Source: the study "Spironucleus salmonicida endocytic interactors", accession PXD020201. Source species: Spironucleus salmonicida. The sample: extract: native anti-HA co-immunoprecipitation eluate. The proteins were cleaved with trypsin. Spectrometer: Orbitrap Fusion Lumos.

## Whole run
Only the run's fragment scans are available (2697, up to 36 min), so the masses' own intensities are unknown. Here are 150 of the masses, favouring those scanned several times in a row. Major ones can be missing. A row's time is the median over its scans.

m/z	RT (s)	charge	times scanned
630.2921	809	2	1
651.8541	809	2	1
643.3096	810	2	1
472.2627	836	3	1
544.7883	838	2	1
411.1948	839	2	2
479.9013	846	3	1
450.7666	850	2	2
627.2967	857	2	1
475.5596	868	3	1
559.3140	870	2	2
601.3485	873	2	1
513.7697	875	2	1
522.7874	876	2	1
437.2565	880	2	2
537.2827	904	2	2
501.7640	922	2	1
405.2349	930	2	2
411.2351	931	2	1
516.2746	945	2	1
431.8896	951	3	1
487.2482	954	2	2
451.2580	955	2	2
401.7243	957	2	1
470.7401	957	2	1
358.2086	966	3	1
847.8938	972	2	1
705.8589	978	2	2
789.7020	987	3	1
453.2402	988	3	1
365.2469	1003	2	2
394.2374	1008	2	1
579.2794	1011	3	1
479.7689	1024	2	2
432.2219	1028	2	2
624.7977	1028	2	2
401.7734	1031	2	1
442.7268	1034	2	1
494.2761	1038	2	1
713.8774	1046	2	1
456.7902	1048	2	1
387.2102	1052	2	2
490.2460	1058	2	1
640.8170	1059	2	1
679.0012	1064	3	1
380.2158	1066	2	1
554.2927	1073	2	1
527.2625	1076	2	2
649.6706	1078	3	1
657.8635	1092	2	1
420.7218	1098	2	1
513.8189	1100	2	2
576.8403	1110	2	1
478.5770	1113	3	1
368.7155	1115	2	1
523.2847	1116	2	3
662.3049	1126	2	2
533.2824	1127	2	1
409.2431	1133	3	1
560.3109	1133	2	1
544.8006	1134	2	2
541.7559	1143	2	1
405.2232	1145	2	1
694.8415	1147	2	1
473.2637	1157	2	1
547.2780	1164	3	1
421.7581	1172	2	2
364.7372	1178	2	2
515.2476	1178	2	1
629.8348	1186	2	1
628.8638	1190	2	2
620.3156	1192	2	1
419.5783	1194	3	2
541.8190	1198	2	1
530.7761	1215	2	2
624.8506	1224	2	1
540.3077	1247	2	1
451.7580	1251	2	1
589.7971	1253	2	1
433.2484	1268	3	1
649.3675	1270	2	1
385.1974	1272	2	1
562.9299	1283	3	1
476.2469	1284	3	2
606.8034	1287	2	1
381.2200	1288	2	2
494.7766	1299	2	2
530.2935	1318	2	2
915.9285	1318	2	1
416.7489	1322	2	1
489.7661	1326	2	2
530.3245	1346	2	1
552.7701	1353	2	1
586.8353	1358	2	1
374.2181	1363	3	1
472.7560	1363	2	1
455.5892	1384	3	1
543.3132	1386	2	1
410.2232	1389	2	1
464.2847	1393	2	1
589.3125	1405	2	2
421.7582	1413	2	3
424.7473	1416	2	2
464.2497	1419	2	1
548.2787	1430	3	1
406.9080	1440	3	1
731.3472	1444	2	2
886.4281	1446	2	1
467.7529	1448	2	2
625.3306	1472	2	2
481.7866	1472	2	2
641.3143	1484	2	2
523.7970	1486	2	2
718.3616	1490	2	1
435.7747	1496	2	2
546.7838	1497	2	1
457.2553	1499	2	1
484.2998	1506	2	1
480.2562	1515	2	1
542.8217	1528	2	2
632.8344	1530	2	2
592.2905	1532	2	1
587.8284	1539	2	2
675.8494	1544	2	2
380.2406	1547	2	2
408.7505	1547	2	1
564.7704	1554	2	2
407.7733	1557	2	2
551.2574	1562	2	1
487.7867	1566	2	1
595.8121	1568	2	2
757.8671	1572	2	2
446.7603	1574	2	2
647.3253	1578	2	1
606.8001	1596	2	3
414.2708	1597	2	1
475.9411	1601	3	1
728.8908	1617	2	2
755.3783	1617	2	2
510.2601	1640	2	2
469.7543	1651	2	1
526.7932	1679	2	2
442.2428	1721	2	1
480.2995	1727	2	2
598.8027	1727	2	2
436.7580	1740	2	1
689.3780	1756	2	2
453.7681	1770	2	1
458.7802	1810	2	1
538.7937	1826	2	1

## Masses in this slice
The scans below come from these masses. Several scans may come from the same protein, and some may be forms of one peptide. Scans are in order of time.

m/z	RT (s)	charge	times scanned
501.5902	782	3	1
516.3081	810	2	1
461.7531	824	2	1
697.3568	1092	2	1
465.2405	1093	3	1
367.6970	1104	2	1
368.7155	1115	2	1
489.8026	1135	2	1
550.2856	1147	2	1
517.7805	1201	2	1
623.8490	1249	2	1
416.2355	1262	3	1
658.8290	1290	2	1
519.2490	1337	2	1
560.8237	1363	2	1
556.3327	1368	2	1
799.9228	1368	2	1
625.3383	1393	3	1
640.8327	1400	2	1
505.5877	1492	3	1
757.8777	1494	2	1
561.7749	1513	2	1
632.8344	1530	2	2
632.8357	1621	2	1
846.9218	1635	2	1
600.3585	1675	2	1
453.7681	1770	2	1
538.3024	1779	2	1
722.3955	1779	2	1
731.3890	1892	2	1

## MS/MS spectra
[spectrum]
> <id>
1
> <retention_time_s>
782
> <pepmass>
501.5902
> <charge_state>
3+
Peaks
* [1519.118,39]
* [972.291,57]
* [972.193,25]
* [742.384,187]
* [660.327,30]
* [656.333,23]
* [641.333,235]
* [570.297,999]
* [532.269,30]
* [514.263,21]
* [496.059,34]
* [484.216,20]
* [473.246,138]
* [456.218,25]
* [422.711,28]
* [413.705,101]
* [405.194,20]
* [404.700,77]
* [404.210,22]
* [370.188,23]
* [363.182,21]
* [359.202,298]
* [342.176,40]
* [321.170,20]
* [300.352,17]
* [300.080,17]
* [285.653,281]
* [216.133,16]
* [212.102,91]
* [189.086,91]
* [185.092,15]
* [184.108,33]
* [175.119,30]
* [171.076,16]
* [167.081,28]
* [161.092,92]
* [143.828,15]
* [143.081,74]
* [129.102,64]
Annotated peaks: 175.119 y1 +R, 359.202 y3 +PS, 473.246 y4 +N, 570.297 y5 +P, 285.653 y5++, 641.333 y6 +A, 321.170 y6++, 742.384 y7 +T, 189.086 b2 +ST, 404.210 b4 +SK, 532.269 b5 +Q, 660.327 b6 +Q, 342.176 y3-NH3, 456.218 y4-NH3, 363.182 y7-NH3++, 413.705 y8-NH3++, 171.076 b2-H2O, 514.263 b5-H2O, 422.711 b8-H2O++, 161.092 a2, 167.081 int. PS-H2O, 184.108 int. PN-CO, 185.092 int. PS, 212.102 int. PN, 216.133 int. SK
Top hit: STSKQQTTAPNPSR - very strong, 99%
Protein: Uncharacterized protein (SS50377_10906, V6LYL3)

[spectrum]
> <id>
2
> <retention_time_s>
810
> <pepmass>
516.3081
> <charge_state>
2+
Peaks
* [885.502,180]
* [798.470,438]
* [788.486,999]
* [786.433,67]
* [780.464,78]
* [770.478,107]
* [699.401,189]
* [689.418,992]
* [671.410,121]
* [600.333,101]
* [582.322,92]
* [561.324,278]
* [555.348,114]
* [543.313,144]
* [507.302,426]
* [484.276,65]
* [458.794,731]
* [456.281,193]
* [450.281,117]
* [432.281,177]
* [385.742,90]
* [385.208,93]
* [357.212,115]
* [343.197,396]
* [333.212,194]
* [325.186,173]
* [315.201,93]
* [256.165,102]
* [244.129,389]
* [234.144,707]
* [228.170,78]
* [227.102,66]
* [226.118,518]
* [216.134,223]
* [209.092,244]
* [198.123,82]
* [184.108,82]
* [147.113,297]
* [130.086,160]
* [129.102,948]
Annotated peaks: 147.113 y1 +K, 234.144 y2 +S, 333.212 y3 +V, 432.281 y4 +V, 561.324 y5 +E, 689.418 y6 +K, 788.486 y7 +V, 458.794 y8++ +K, 244.129 b2 +DK, 343.197 b3 +V, 600.333 b5 +KE, 699.401 b6 +V, 798.470 b7 +V, 885.502 b8 +S, 129.102 y1-H2O, 130.086 y1-NH3, 543.313 y5-H2O, 671.410 y6-H2O, 770.478 y7-H2O, 385.742 y7-H2O++, 450.281 y8-NH3++, 226.118 b2-H2O, 227.102 b2-NH3, 325.186 b3-H2O, 582.322 b5-H2O, 780.464 b7-H2O, 216.134 a2, 315.201 a3, 507.302 parent-H2O++, 228.170 int. KV, 357.212 int. VKE, 456.281 int. VKEV
Top hit: DKVKEVVSK - very strong, 99%
Protein: Pyruvate-flavodoxin oxidoreductase 3 (SS50377_15961, K7REL0)

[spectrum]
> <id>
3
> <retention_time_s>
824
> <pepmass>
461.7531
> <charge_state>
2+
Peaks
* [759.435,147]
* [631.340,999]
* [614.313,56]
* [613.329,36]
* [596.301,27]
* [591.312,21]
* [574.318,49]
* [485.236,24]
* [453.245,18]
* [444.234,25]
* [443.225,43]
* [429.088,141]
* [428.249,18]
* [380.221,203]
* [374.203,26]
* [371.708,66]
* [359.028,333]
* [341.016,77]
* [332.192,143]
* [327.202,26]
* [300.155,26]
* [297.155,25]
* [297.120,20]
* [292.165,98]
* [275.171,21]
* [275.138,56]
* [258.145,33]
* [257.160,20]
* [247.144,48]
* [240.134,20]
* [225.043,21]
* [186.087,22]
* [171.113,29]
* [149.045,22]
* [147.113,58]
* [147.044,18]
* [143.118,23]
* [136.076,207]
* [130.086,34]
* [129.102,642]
Annotated peaks: 147.113 y1 +K, 275.171 y2 +Q, 332.192 y3 +G, 574.318 y5 +LE, 631.340 y6 +G, 759.435 y7 +K, 380.221 y7++, 292.165 b2 +YK, 591.312 b5 +GLE, 129.102 y1-H2O, 130.086 y1-NH3, 257.160 y2-H2O, 258.145 y2-NH3, 443.225 y4-H2O, 613.329 y6-H2O, 614.313 y6-NH3, 371.708 y7-NH3++, 275.138 b2-NH3, 143.118 int. GL-CO, 171.113 int. GL, 186.087 int. GQ, 300.155 int. GLE, 428.249 int. KGLE, 136.076 immonium Y
Top hit: YKGLEGQK - very strong, 99%
Protein: Pyruvate-flavodoxin oxidoreductase 3 (SS50377_15961, K7REL0)

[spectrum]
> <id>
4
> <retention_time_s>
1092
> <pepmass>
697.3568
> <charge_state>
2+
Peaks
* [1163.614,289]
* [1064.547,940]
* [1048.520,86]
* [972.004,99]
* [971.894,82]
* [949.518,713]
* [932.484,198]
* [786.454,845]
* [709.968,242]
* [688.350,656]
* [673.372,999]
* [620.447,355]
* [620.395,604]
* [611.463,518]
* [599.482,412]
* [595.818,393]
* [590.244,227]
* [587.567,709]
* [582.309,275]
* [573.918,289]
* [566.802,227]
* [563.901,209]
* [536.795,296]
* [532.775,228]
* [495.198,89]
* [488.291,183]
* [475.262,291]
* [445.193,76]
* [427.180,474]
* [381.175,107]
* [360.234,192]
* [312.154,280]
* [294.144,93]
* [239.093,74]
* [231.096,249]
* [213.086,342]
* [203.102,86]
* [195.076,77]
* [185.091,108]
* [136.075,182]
Annotated peaks: 360.234 y3 +GRK, 488.291 y4 +Q, 673.372 y6 +NA, 786.454 y7 +L, 949.518 y8 +Y, 475.262 y8++, 1064.547 y9 +D, 532.775 y9++, 1163.614 y10 +V, 582.309 y10++, 231.096 b2 +ET, 445.193 b4 +VD, 932.484 y8-NH3, 213.086 b2-H2O, 312.154 b3-H2O, 427.180 b4-H2O, 590.244 b5-H2O, 203.102 a2, 688.350 parent-H2O++, 136.075 immonium Y
Top hit: ETVDYLNAQGRK - very strong, 99%
Protein: Pyruvate-flavodoxin oxidoreductase 3 (SS50377_15961, K7REL0)

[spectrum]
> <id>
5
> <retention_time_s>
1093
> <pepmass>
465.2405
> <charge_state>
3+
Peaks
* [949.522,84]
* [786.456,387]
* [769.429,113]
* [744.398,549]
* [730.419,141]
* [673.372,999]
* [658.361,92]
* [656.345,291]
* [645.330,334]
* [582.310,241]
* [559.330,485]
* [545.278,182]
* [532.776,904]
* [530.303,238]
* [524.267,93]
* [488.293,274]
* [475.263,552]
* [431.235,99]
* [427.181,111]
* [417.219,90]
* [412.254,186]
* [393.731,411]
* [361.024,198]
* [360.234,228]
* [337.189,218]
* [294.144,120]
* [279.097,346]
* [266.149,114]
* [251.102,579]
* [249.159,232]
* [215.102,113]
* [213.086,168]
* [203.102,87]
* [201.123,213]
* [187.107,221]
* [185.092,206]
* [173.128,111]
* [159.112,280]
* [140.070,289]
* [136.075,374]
Same neutral mass as scan 4, in a different charge state and at about the same time. Shared peaks include scan 4's y3, y4, y6, y7, y8, y8++, y9++ and y10++.
Annotated peaks: 360.234 y3 +GRK, 488.293 y4 +Q, 559.330 y5 +A, 673.372 y6 +N, 337.189 y6++, 786.456 y7 +L, 393.731 y7++, 949.522 y8 +Y, 475.263 y8++, 532.776 y9++ +D, 582.310 y10++ +V, 656.345 y6-NH3, 769.429 y7-NH3, 524.267 y9-NH3++, 213.086 b2-H2O, 427.181 b4-H2O, 203.102 a2, 173.128 int. TV-CO, 201.123 int. TV, 215.102 int. VD, 251.102 int. DY-CO, 279.097 int. DY, 136.075 immonium Y
Top hit: ETVDYLNAQGRK - very strong, 99%
Protein: Pyruvate-flavodoxin oxidoreductase 3 (SS50377_15961, K7REL0)
Likely co-fragmented peptide: SVVDINQR [z=2] - 187.107 b2, 417.219 y3, 530.303 y4, 645.330 y5, 744.398 y6

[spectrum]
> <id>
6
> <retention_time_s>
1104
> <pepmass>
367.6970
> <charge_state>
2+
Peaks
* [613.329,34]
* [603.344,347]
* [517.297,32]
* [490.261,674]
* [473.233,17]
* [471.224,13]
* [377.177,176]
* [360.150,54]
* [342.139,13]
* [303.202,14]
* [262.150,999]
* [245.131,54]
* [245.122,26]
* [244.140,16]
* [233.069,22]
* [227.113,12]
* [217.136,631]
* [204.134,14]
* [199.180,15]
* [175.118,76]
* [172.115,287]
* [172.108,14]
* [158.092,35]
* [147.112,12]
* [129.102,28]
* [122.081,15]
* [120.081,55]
Annotated peaks: no ion series assigned
Top hit: no peptide assigned

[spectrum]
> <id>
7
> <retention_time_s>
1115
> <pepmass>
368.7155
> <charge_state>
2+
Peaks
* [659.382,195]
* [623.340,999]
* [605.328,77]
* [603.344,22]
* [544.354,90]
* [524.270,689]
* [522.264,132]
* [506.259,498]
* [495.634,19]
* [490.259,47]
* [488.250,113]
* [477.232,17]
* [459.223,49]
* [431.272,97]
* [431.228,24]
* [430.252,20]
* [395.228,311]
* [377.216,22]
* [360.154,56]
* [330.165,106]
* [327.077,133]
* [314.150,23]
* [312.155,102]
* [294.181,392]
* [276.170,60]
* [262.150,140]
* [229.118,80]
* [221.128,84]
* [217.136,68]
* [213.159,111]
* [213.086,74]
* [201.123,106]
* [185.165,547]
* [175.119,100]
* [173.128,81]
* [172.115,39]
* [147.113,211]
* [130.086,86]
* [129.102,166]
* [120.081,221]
Annotated peaks: no ion series assigned
Top hit: no confident match

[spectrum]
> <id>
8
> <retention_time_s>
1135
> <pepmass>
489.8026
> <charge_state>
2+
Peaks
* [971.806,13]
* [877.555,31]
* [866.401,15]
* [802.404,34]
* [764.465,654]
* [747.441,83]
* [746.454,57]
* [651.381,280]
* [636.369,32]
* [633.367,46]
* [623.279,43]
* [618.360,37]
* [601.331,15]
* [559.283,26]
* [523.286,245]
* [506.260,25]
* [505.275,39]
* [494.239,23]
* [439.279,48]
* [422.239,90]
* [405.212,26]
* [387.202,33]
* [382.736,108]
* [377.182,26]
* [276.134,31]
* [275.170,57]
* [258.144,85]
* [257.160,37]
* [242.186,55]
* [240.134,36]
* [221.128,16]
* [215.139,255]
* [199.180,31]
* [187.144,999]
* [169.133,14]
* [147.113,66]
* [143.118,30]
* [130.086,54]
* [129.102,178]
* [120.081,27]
Annotated peaks: 147.113 y1 +K, 275.170 y2 +Q, 422.239 y3 +F, 523.286 y4 +T, 651.381 y5 +K, 764.465 y6 +I, 382.736 y6++, 877.555 y7 +I, 439.279 y7++, 215.139 b2 +TI, 129.102 y1-H2O, 130.086 y1-NH3, 257.160 y2-H2O, 258.144 y2-NH3, 405.212 y3-NH3, 505.275 y4-H2O, 506.260 y4-NH3, 633.367 y5-H2O, 746.454 y6-H2O, 747.441 y6-NH3, 187.144 a2, 242.186 int. IK, 276.134 int. FQ, 377.182 int. TFQ, 120.081 immonium F
Top hit: TIIKTFQK - very strong, 99%
Protein: Pyruvate-flavodoxin oxidoreductase 3 (SS50377_15961, K7REL0)

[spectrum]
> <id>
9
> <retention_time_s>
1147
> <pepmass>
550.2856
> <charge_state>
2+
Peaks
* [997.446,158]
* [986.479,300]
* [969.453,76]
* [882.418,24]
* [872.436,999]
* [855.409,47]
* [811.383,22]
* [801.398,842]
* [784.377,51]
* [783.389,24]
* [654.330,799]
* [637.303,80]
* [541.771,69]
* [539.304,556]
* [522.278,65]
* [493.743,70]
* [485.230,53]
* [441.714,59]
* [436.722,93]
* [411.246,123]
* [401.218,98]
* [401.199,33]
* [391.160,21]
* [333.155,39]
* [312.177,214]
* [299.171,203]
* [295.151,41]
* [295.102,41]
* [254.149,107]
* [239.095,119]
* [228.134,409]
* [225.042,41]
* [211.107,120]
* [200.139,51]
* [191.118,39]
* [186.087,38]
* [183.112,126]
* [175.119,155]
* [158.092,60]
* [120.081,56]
Annotated peaks: 175.119 y1 +R, 312.177 y2 +H, 411.246 y3 +V, 539.304 y4 +Q, 654.330 y5 +D, 801.398 y6 +F, 401.199 y6++, 872.436 y7 +A, 436.722 y7++, 986.479 y8 +N, 493.743 y8++, 228.134 b2 +LN, 299.171 b3 +A, 158.092 y1-NH3, 295.151 y2-NH3, 522.278 y4-NH3, 637.303 y5-NH3, 783.389 y6-H2O, 784.377 y6-NH3, 855.409 y7-NH3, 969.453 y8-NH3, 485.230 y8-NH3++, 211.107 b2-NH3, 200.139 a2, 541.771 parent-NH3++, 186.087 int. NA, 333.155 int. NAF, 391.160 int. FDQ, 120.081 immonium F
Top hit: LNAFDQVHR - very strong, 99%
Protein: Pyruvate-flavodoxin oxidoreductase 3 (SS50377_15961, K7REL0)

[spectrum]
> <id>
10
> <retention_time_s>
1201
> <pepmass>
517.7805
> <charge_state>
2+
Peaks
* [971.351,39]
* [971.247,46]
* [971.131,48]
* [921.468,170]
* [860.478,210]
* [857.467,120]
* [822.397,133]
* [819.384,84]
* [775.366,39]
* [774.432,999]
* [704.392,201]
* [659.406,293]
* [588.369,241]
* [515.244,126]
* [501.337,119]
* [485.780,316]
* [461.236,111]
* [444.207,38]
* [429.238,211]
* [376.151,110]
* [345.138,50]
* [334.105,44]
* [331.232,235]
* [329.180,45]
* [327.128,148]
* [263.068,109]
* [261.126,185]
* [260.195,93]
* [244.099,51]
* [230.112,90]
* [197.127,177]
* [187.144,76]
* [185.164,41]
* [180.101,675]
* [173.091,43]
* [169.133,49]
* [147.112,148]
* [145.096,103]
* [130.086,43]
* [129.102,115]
Annotated peaks: 147.112 y1 +K, 260.195 y2 +L, 331.232 y3 +A, 501.337 y5 +AV, 588.369 y6 +S, 659.406 y7 +A, 774.432 y8 +D, 921.468 y9 +M[+15.9949], 461.236 y9++, 261.126 b2 +LM[+15.9949], 376.151 b3 +D, 775.366 b8, 129.102 y1-H2O, 130.086 y1-NH3, 857.467 y9-CH4SO, 429.238 y9-CH4SO++, 197.127 b2-CH4SO, 485.780 parent-CH4SO++, 230.112 int. ASA, 263.068 int. M[+15.9949]D, 329.180 int. ASAV, 334.105 int. M[+15.9949]DA, 345.138 int. DASA
Top hit: LM[+15.9949]DASAVALK - very strong, 99%
Protein: Pyruvate-flavodoxin oxidoreductase 3 (SS50377_15961, K7REL0)

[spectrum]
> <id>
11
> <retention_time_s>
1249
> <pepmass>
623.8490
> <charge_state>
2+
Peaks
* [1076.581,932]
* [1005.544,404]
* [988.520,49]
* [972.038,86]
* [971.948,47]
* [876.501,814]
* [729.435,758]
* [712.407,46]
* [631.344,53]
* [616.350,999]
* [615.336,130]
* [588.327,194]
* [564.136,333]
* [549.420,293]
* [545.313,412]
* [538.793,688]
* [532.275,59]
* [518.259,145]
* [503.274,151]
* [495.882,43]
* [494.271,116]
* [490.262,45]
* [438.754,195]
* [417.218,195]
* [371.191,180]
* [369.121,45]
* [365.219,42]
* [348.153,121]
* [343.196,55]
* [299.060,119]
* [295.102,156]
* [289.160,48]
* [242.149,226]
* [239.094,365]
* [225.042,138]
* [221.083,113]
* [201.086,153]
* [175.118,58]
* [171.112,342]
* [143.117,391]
Annotated peaks: 175.118 y1 +R, 289.160 y2 +N, 417.218 y3 +Q, 545.313 y4 +K, 616.350 y5 +A, 729.435 y6 +L, 365.219 y6++, 876.501 y7 +F, 438.754 y7++, 1005.544 y8 +E, 503.274 y8++, 1076.581 y9 +A, 538.793 y9++, 588.327 y10++ +V, 171.112 b2 +AV, 242.149 b3 +A, 371.191 b4 +E, 518.259 b5 +F, 631.344 b6 +L, 712.407 y6-NH3, 988.520 y8-NH3, 494.271 y8-H2O++, 143.117 a2, 343.196 a4, 490.262 a5, 615.336 parent-NH3++, 201.086 int. AE, 348.153 int. AEF
Top hit: AVAEFLAKQNR - very strong, 99%
Protein: Pyruvate-flavodoxin oxidoreductase 3 (SS50377_15961, K7REL0)

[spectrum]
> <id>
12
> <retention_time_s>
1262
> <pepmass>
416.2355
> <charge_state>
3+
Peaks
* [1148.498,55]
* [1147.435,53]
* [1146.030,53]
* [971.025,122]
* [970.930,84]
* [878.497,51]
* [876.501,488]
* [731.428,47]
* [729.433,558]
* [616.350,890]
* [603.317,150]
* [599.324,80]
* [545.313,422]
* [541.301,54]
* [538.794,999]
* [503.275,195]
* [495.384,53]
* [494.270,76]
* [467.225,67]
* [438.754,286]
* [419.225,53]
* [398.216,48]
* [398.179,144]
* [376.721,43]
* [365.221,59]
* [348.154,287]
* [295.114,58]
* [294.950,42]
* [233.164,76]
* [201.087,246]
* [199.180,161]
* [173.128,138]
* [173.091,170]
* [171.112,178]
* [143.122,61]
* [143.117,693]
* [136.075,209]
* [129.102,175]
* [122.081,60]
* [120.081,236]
The same neutral mass as scan 11, at another charge and at about the same time. The peaks in common include that scan's y4, y5, y6, y6++, y7, y7++, y8++ and y9++.
Annotated peaks: 545.313 y4, 616.350 y5 +A, 729.433 y6 +L, 365.221 y6++, 876.501 y7 +F, 438.754 y7++, 503.275 y8++ +E, 538.794 y9++ +A, 171.112 b2 +AV, 599.324 y5-NH3, 494.270 y8-H2O++, 143.117 a2, 173.091 int. AE-CO, 201.087 int. AE, 348.154 int. AEF, 120.081 immonium F
Top hit: AVAEFLAKQNR - very strong, 99%
Protein: Pyruvate-flavodoxin oxidoreductase 3 (SS50377_15961, K7REL0)

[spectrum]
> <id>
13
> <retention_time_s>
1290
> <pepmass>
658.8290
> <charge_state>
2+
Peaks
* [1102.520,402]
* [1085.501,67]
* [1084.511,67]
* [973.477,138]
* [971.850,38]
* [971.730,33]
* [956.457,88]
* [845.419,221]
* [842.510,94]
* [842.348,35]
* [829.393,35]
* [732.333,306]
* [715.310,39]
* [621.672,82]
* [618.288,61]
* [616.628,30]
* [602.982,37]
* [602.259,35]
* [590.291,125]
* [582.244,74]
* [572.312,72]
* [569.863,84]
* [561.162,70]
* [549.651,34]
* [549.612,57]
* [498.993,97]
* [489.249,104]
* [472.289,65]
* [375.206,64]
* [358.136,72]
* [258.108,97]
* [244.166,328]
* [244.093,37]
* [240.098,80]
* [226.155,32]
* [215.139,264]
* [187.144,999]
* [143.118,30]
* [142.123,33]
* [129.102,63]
Annotated peaks: 244.166 y2 +PK, 375.206 y3 +M, 489.249 y4 +N, 618.288 y5 +E, 732.333 y6 +N, 845.419 y7 +L, 973.477 y8 +Q, 1102.520 y9 +E, 215.139 b2 +TI, 129.102 y1-H2O, 226.155 y2-H2O, 715.310 y6-NH3, 956.457 y8-NH3, 1084.511 y9-H2O, 1085.501 y9-NH3, 187.144 a2, 240.098 int. EQ-H2O, 244.093 int. NE, 258.108 int. EQ, 358.136 int. NEN
Top hit: TIEQLNENMPK - very strong, 99%
Protein: Pyruvate-flavodoxin oxidoreductase 3 (SS50377_15961, K7REL0)

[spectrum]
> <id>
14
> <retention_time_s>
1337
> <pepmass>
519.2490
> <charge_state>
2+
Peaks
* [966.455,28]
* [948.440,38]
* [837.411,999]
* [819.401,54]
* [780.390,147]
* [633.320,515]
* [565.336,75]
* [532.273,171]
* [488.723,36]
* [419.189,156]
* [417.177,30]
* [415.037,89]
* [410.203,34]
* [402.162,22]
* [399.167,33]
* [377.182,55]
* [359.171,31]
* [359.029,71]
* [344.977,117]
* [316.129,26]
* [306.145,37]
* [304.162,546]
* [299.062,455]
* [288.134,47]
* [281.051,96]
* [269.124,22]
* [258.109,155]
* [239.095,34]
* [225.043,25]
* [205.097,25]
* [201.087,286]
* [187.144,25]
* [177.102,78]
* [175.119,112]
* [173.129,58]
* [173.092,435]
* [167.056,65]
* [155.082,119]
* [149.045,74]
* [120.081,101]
Annotated peaks: 175.119 y1 +R, 304.162 y2 +E, 419.189 y3 +D, 532.273 y4 +L, 633.320 y5 +T, 780.390 y6 +F, 837.411 y7 +G, 966.455 y8 +E, 201.087 b2 +AE, 258.109 b3 +G, 402.162 y3-NH3, 819.401 y7-H2O, 410.203 y7-H2O++, 948.440 y8-H2O, 173.092 a2, 177.102 int. GF-CO, 205.097 int. GF, 288.134 int. GFT-H2O, 306.145 int. GFT, 120.081 immonium F
Top hit: AEGFTLDER - very strong, 99%
Protein: Pyruvate-flavodoxin oxidoreductase 3 (SS50377_15961, K7REL0)

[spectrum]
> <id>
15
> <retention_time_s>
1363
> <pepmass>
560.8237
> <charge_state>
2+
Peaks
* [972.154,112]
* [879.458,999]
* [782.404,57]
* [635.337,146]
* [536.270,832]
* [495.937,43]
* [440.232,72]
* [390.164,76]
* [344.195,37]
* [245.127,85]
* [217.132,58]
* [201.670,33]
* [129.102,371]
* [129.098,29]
Annotated peaks: 536.270 y4, 635.337 y5 +V, 782.404 y6 +F, 879.458 y7 +P, 440.232 y7++, 129.102 y1-H2O, 217.132 int. PF-CO, 245.127 int. PF, 344.195 int. PFV, 390.164 int. PYE
Top hit: IKPFVPYEK - strong, 90%
Protein: Pyruvate-flavodoxin oxidoreductase 3 (SS50377_15961, K7REL0)

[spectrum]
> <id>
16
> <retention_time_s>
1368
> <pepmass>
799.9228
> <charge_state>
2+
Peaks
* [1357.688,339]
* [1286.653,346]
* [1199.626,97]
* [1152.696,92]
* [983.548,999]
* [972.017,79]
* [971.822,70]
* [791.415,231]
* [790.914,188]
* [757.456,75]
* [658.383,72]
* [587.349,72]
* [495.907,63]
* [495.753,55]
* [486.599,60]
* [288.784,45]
Annotated peaks: 587.349 y5, 658.383 y6 +A, 757.456 y7 +V, 983.548 y9 +PE, 1199.626 y11 +SE, 1286.653 y12 +S, 1357.688 y13 +A, 790.914 parent-H2O++, 791.415 parent-NH3++
Top hit: QLASSEPEVAQQLAK - very strong, 99%
Protein: Pyruvate-flavodoxin oxidoreductase 3 (SS50377_15961, K7REL0)

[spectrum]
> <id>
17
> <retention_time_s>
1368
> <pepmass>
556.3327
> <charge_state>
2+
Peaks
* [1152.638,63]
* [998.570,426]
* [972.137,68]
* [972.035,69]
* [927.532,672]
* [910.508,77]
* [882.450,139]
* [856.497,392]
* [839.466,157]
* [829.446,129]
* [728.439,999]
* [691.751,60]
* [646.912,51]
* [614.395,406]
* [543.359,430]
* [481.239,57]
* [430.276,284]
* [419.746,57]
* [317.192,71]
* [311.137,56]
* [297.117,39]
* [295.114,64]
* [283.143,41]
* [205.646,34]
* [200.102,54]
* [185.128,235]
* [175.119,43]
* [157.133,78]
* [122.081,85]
Annotated peaks: 175.119 y1 +R, 317.192 y3 +AA, 430.276 y4 +L, 543.359 y5 +I, 614.395 y6 +A, 728.439 y7 +N, 856.497 y8 +Q, 927.532 y9 +A, 998.570 y10 +A, 185.128 b2 +IA, 839.466 y8-NH3, 910.508 y9-NH3, 481.239 b5-NH3, 157.133 a2, 200.102 int. AQ
Top hit: IAAQNAILAAR - very strong, 99%
Protein: Nucleolar protein NOP5 (SS50377_13796, V6LR89)

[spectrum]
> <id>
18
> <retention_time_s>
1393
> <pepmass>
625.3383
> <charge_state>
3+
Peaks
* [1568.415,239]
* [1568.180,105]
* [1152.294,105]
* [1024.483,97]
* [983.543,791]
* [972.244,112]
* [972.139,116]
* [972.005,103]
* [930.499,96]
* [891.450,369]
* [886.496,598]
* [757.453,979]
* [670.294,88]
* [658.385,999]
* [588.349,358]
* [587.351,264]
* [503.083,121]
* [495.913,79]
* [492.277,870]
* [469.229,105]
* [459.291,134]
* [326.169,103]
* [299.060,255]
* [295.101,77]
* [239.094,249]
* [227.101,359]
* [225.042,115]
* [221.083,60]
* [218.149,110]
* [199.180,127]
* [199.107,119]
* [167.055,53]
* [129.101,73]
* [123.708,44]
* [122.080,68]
Relative to scan 16, the neutral mass is about 275.16 Da heavier. Shared peaks include that scan's y5, y6, y7 and y9.
Annotated peaks: 218.149 y2 +AK, 459.291 y4 +QL, 587.351 y5 +Q, 658.385 y6 +A, 757.453 y7 +V, 886.496 y8 +E, 983.543 y9 +P, 492.277 y9++, 588.349 b5, 891.450 b8 +SSE, 129.101 y1-H2O, 199.107 int. EP-CO, 227.101 int. EP, 326.169 int. PEV
Top hit: FKQLASSEPEVAQQLAK - very strong, 99%
Protein: Pyruvate-flavodoxin oxidoreductase 3 (SS50377_15961, K7REL0)

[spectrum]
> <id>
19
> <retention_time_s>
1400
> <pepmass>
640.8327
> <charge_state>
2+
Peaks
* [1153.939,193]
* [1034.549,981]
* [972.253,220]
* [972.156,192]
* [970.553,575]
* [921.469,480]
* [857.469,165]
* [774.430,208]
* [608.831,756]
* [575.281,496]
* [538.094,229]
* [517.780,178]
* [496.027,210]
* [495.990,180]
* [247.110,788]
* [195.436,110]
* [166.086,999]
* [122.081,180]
Annotated peaks: 774.430 y8, 921.469 y9 +M[+15.9949], 1034.549 y10 +L, 517.780 y10++, 247.110 b2 +VM[+15.9949], 857.469 y9-CH4SO, 970.553 y10-CH4SO, 608.831 parent-CH4SO++
Top hit: VM[+15.9949]LM[+15.9949]DASAVALK - strong, 90%
Protein: Pyruvate-flavodoxin oxidoreductase 3 (SS50377_15961, K7REL0)

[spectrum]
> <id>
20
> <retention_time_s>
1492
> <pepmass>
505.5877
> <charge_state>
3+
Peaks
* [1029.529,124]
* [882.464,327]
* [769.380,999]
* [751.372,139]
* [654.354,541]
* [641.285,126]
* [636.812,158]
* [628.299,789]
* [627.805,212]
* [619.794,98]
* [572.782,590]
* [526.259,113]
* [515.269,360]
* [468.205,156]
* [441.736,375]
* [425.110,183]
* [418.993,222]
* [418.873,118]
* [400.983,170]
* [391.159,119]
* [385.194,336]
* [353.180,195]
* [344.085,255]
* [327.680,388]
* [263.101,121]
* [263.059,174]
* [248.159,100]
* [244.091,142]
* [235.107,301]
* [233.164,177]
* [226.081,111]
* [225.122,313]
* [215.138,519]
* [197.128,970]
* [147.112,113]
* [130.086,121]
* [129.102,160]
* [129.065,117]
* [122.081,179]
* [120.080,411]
Annotated peaks: 147.112 y1 +K, 248.159 y2 +T, 654.354 y5 +SRY, 327.680 y5++, 769.380 y6 +D, 385.194 y6++, 882.464 y7 +I, 441.736 y7++, 1029.529 y8 +F, 515.269 y8++, 572.782 y9++ +D, 636.812 y10++ +Q, 129.102 y1-H2O, 130.086 y1-NH3, 751.372 y6-H2O, 627.805 y10-H2O++, 628.299 y10-NH3++, 225.122 b2-H2O, 353.180 b3-H2O, 468.205 b4-H2O, 215.138 a2, 235.107 int. DF-CO, 244.091 int. QD, 263.101 int. DF, 391.159 int. QDF, 120.080 immonium F
Top hit: ELQDFIDSRYTK - very strong, 99%
Protein: Pyruvate-flavodoxin oxidoreductase 3 (SS50377_15961, K7REL0)

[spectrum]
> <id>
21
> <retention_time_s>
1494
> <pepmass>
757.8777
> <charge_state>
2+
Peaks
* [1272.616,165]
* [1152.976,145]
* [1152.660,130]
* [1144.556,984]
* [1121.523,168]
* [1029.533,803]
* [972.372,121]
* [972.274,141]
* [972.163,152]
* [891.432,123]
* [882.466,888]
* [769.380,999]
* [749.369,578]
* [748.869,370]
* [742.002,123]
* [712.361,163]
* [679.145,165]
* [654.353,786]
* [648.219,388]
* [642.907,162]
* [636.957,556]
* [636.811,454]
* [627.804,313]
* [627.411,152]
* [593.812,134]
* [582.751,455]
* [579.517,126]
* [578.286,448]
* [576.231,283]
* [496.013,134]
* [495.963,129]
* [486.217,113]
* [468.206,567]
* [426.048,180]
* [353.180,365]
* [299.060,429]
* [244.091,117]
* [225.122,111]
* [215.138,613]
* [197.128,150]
The same neutral mass as scan 20, in a different charge state and at about the same time. Recurring here: that scan's y5, y6, y7, y8 and y10++.
Annotated peaks: 654.353 y5, 769.380 y6 +D, 882.466 y7 +I, 1029.533 y8 +F, 1144.556 y9 +D, 1272.616 y10 +Q, 636.811 y10++, 486.217 b4, 627.804 y10-H2O++, 225.122 b2-H2O, 353.180 b3-H2O, 468.206 b4-H2O, 215.138 a2, 748.869 parent-H2O++, 244.091 int. QD, 749.369 parent-H2O++ isotope
Top hit: ELQDFIDSRYTK - very strong, 99%
Protein: Pyruvate-flavodoxin oxidoreductase 3 (SS50377_15961, K7REL0)

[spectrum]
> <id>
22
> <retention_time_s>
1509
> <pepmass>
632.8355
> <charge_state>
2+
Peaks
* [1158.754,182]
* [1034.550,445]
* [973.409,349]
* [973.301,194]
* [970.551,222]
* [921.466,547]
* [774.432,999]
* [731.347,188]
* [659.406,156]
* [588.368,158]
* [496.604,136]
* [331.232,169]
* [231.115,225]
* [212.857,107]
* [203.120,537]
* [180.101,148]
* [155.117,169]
Against scan 19, this peptide measures about 15.99 Da lighter. Shared peaks include that scan's y8, y9 and y10. Shifted by that mass: scan 19's b2 to 231.115.
Annotated peaks: 331.232 y3 +ALK, 588.368 y6 +SAV, 659.406 y7 +A, 774.432 y8 +D, 921.466 y9 +M[+15.9949], 1034.550 y10 +L, 231.115 b2 +VM, 970.551 y10-CH4SO, 203.120 a2
Top hit: VMLM[+15.9949]DASAVALK - very strong, 99%
Protein: Pyruvate-flavodoxin oxidoreductase 3 (SS50377_15961, K7REL0)

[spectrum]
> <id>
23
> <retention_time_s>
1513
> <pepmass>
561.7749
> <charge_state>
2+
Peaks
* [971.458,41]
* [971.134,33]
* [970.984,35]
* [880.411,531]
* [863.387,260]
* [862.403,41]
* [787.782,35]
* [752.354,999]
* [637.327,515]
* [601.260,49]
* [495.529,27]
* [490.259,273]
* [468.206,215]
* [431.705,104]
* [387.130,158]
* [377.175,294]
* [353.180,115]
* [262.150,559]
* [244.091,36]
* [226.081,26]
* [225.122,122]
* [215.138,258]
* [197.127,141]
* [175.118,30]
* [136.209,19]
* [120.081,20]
Against scan 21, the neutral mass is about 392.21 Da lighter. Moved by the same mass: scan 21's y5 to 262.150 (y2 here), y6 to 377.175 (y3 here), y7 to 490.259 (y4 here), y8 to 637.327 (y5 here), y9 to 752.354 (y6 here).
Annotated peaks: 175.118 y1 +R, 262.150 y2 +S, 377.175 y3 +D, 490.259 y4 +I, 637.327 y5 +F, 752.354 y6 +D, 880.411 y7 +Q, 862.403 y7-H2O, 863.387 y7-NH3, 431.705 y7-H2O++, 225.122 b2-H2O, 353.180 b3-H2O, 468.206 b4-H2O, 215.138 a2, 244.091 int. QD, 120.081 immonium F
Top hit: ELQDFIDSR - very strong, 99%
Protein: Pyruvate-flavodoxin oxidoreductase 3 (SS50377_15961, K7REL0)

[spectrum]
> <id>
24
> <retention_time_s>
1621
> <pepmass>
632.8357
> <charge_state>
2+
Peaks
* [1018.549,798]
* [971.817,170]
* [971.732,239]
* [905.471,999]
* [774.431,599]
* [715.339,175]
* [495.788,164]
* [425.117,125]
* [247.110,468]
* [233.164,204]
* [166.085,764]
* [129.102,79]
Compared with scan 19, this peptide measures about 15.99 Da lighter. Shared peaks include that scan's b2 and y8. Shifted by that mass: that scan's y9 to 905.471, y10 to 1018.549.
Annotated peaks: 774.431 y8, 905.471 y9 +M, 1018.549 y10 +L, 247.110 b2 +VM[+15.9949], 129.102 y1-H2O
Top hit: VM[+15.9949]LMDASAVALK - strong, 90%
Protein: Pyruvate-flavodoxin oxidoreductase 3 (SS50377_15961, K7REL0)

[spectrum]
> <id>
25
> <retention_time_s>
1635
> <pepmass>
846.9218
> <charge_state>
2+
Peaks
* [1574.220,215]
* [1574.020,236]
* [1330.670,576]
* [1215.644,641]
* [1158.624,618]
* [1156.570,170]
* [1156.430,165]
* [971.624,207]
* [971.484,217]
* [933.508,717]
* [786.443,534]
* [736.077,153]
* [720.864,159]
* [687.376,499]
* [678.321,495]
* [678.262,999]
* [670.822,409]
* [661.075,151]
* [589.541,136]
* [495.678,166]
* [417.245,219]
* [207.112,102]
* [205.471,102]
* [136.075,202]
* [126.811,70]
Annotated peaks: 417.245 y3 +LER, 687.376 y6 +NGV, 786.443 y7 +V, 933.508 y8 +F, 1158.624 y10 +PQ, 1215.644 y11 +G, 1330.670 y12 +D, 720.864 y13-H2O++, 207.112 a2, 136.075 immonium Y
Top hit: AYQDGPQFVNGVLER - very strong, 99%
Protein: Uncharacterized protein (SS50377_10906, V6LYL3)

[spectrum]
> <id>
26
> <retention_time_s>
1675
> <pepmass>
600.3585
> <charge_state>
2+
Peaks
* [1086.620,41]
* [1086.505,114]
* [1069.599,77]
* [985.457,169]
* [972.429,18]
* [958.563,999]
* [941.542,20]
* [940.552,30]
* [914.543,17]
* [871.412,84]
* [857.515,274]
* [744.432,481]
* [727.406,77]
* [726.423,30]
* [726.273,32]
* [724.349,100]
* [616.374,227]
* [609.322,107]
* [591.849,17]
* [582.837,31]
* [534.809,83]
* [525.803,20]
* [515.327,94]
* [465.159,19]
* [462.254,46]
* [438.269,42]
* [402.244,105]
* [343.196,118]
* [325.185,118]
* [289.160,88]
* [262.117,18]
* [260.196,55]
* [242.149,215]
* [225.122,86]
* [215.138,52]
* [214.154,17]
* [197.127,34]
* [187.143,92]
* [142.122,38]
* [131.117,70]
Annotated peaks: 289.160 y3 +GGR, 402.244 y4 +I, 515.327 y5 +L, 616.374 y6 +T, 744.432 y7 +Q, 857.515 y8 +I, 958.563 y9 +T, 1086.620 y10 +Q, 242.149 b2 +IQ, 343.196 b3 +T, 726.423 y7-H2O, 727.406 y7-NH3, 940.552 y9-H2O, 941.542 y9-NH3, 1069.599 y10-NH3, 534.809 y10-H2O++, 225.122 b2-NH3, 325.185 b3-H2O, 438.269 b4-H2O, 214.154 a2
Top hit: IQTIQTLIGGR - very strong, 99%
Protein: Pyruvate-flavodoxin oxidoreductase 3 (SS50377_15961, K7REL0)
Likely co-fragmented peptide: ITNFDFSDIK [z=2] - 215.138 b2, 260.196 y2, 462.254 y4, 609.322 y5, 724.349 y6, 871.412 y7, 985.457 y8, 1086.505 y9

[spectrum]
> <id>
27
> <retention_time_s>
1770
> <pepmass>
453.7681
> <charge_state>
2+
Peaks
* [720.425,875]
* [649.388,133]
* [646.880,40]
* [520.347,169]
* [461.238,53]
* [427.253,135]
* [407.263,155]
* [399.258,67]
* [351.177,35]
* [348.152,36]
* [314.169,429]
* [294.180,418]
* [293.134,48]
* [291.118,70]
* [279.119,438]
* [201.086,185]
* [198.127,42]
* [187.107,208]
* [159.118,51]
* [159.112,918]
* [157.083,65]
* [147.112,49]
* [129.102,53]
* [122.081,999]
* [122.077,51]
Annotated peaks: 147.112 y1 +K, 294.180 y2 +F, 407.263 y3 +I, 520.347 y4 +L, 649.388 y5 +E, 720.425 y6 +A, 187.107 b2 +SV, 129.102 y1-H2O, 159.112 a2, 201.086 int. AE, 314.169 int. AEL, 427.253 int. AELI
Top hit: SVAELIFK - very strong, 99%
Protein: Uncharacterized protein (SS50377_10906, V6LYL3)

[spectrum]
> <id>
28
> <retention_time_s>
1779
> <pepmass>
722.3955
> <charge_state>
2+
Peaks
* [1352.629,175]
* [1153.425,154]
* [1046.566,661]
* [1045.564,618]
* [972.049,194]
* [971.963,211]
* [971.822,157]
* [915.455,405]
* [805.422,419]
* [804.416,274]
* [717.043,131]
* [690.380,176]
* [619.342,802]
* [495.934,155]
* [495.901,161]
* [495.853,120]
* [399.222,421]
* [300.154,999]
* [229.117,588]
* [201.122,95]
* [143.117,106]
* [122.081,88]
Annotated peaks: 619.342 y5, 690.380 y6 +A, 804.416 y7 +N, 1045.564 y9 +LQ, 229.117 b2 +ID, 300.154 b3 +A, 399.222 b4 +V, 915.455 y8-NH3, 201.122 a2, 1046.566 y9 isotope
Top hit: IDAVLQNAPDFIK - very strong, 99%
Protein: Pyruvate-flavodoxin oxidoreductase 3 (SS50377_15961, K7REL0)

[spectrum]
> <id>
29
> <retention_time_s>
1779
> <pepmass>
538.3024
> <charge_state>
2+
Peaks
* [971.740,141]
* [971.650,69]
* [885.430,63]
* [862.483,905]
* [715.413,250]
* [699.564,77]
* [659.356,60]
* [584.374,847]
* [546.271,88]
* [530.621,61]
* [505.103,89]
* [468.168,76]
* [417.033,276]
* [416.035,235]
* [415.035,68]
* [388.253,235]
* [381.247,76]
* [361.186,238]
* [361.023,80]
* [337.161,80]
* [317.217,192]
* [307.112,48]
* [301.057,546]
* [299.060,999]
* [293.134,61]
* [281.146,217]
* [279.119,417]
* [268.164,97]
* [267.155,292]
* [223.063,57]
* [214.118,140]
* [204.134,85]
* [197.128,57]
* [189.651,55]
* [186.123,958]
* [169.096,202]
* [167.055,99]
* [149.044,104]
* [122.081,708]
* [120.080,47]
Annotated peaks: 204.134 y2 +GK, 317.217 y3 +L, 388.253 y4 +A, 584.374 y6 +PV, 715.413 y7 +M, 862.483 y8 +F, 214.118 b2 +NV, 361.186 b3 +F, 186.123 a2, 197.128 int. PV, 268.164 int. PVA, 381.247 int. PVAL, 120.080 immonium F
Top hit: NVFMPVALGK - very strong, 99%
Protein: Pyruvate-flavodoxin oxidoreductase 3 (SS50377_15961, K7REL0)

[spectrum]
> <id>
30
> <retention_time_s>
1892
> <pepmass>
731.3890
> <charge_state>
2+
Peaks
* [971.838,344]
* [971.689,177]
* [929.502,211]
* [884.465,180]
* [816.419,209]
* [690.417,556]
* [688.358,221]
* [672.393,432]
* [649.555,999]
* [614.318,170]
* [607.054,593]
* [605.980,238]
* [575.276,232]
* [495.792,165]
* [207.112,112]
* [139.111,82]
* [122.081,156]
Annotated peaks: 575.276 y5, 688.358 y6 +I, 816.419 y7 +Q, 929.502 y8 +L, 207.112 a2
Top hit: SFANLLQITPSDR - strong, 90%
Protein: Uncharacterized protein (SS50377_10906, V6LYL3)

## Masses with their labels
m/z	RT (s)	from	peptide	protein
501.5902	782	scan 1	STSKQQTTAPNPSR	Uncharacterized protein (V6LYL3)
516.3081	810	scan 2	DKVKEVVSK	Pyruvate-flavodoxin oxidoreductase 3 (K7REL0)
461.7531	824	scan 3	YKGLEGQK	Pyruvate-flavodoxin oxidoreductase 3 (K7REL0)
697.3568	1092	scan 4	ETVDYLNAQGRK	Pyruvate-flavodoxin oxidoreductase 3 (K7REL0)
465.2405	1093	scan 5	ETVDYLNAQGRK	Pyruvate-flavodoxin oxidoreductase 3 (K7REL0)
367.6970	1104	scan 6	unknown	-
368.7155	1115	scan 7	unknown	-
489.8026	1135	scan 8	TIIKTFQK	Pyruvate-flavodoxin oxidoreductase 3 (K7REL0)
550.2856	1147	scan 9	LNAFDQVHR	Pyruvate-flavodoxin oxidoreductase 3 (K7REL0)
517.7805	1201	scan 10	LM[+15.9949]DASAVALK	Pyruvate-flavodoxin oxidoreductase 3 (K7REL0)
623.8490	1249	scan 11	AVAEFLAKQNR	Pyruvate-flavodoxin oxidoreductase 3 (K7REL0)
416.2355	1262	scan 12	AVAEFLAKQNR	Pyruvate-flavodoxin oxidoreductase 3 (K7REL0)
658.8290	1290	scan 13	TIEQLNENMPK	Pyruvate-flavodoxin oxidoreductase 3 (K7REL0)
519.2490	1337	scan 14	AEGFTLDER	Pyruvate-flavodoxin oxidoreductase 3 (K7REL0)
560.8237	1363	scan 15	IKPFVPYEK	Pyruvate-flavodoxin oxidoreductase 3 (K7REL0)
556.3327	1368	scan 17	IAAQNAILAAR	Nucleolar protein NOP5 (V6LR89)
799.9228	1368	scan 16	QLASSEPEVAQQLAK	Pyruvate-flavodoxin oxidoreductase 3 (K7REL0)
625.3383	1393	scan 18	FKQLASSEPEVAQQLAK	Pyruvate-flavodoxin oxidoreductase 3 (K7REL0)
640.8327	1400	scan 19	VM[+15.9949]LM[+15.9949]DASAVALK	Pyruvate-flavodoxin oxidoreductase 3 (K7REL0)
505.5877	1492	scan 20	ELQDFIDSRYTK	Pyruvate-flavodoxin oxidoreductase 3 (K7REL0)
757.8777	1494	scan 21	ELQDFIDSRYTK	Pyruvate-flavodoxin oxidoreductase 3 (K7REL0)
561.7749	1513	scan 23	ELQDFIDSR	Pyruvate-flavodoxin oxidoreductase 3 (K7REL0)
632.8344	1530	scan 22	VMLM[+15.9949]DASAVALK	Pyruvate-flavodoxin oxidoreductase 3 (K7REL0)
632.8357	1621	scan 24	VM[+15.9949]LMDASAVALK	Pyruvate-flavodoxin oxidoreductase 3 (K7REL0)
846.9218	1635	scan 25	AYQDGPQFVNGVLER	Uncharacterized protein (V6LYL3)
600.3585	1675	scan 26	IQTIQTLIGGR	Pyruvate-flavodoxin oxidoreductase 3 (K7REL0)
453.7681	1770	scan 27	SVAELIFK	Uncharacterized protein (V6LYL3)
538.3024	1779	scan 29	NVFMPVALGK	Pyruvate-flavodoxin oxidoreductase 3 (K7REL0)
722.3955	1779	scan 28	IDAVLQNAPDFIK	Pyruvate-flavodoxin oxidoreductase 3 (K7REL0)
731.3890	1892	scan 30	SFANLLQITPSDR	Uncharacterized protein (V6LYL3)

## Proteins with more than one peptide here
- Scans 1, 25, 27 and 30: 4 peptides of Uncharacterized protein (SS50377_10906, V6LYL3). These scans cover residues 119-139, 356-370 and 622-635 of its 976 residues.
- Scans 2, 3, 4, 5, 8, 9, 10, 11, 12, 13, 14, 15, 16, 18, 19, 20, 21, 22, 23, 24, 26, 28 and 29: 18 peptides of Pyruvate-flavodoxin oxidoreductase 3 (SS50377_15961, K7REL0). These scans cover residues 45-53, 187-195, 281-292, 350-360, 518-528, 541-552, 586-593, 641-663, 805-813, 906-914 and 1138-1185 of its 1185 residues.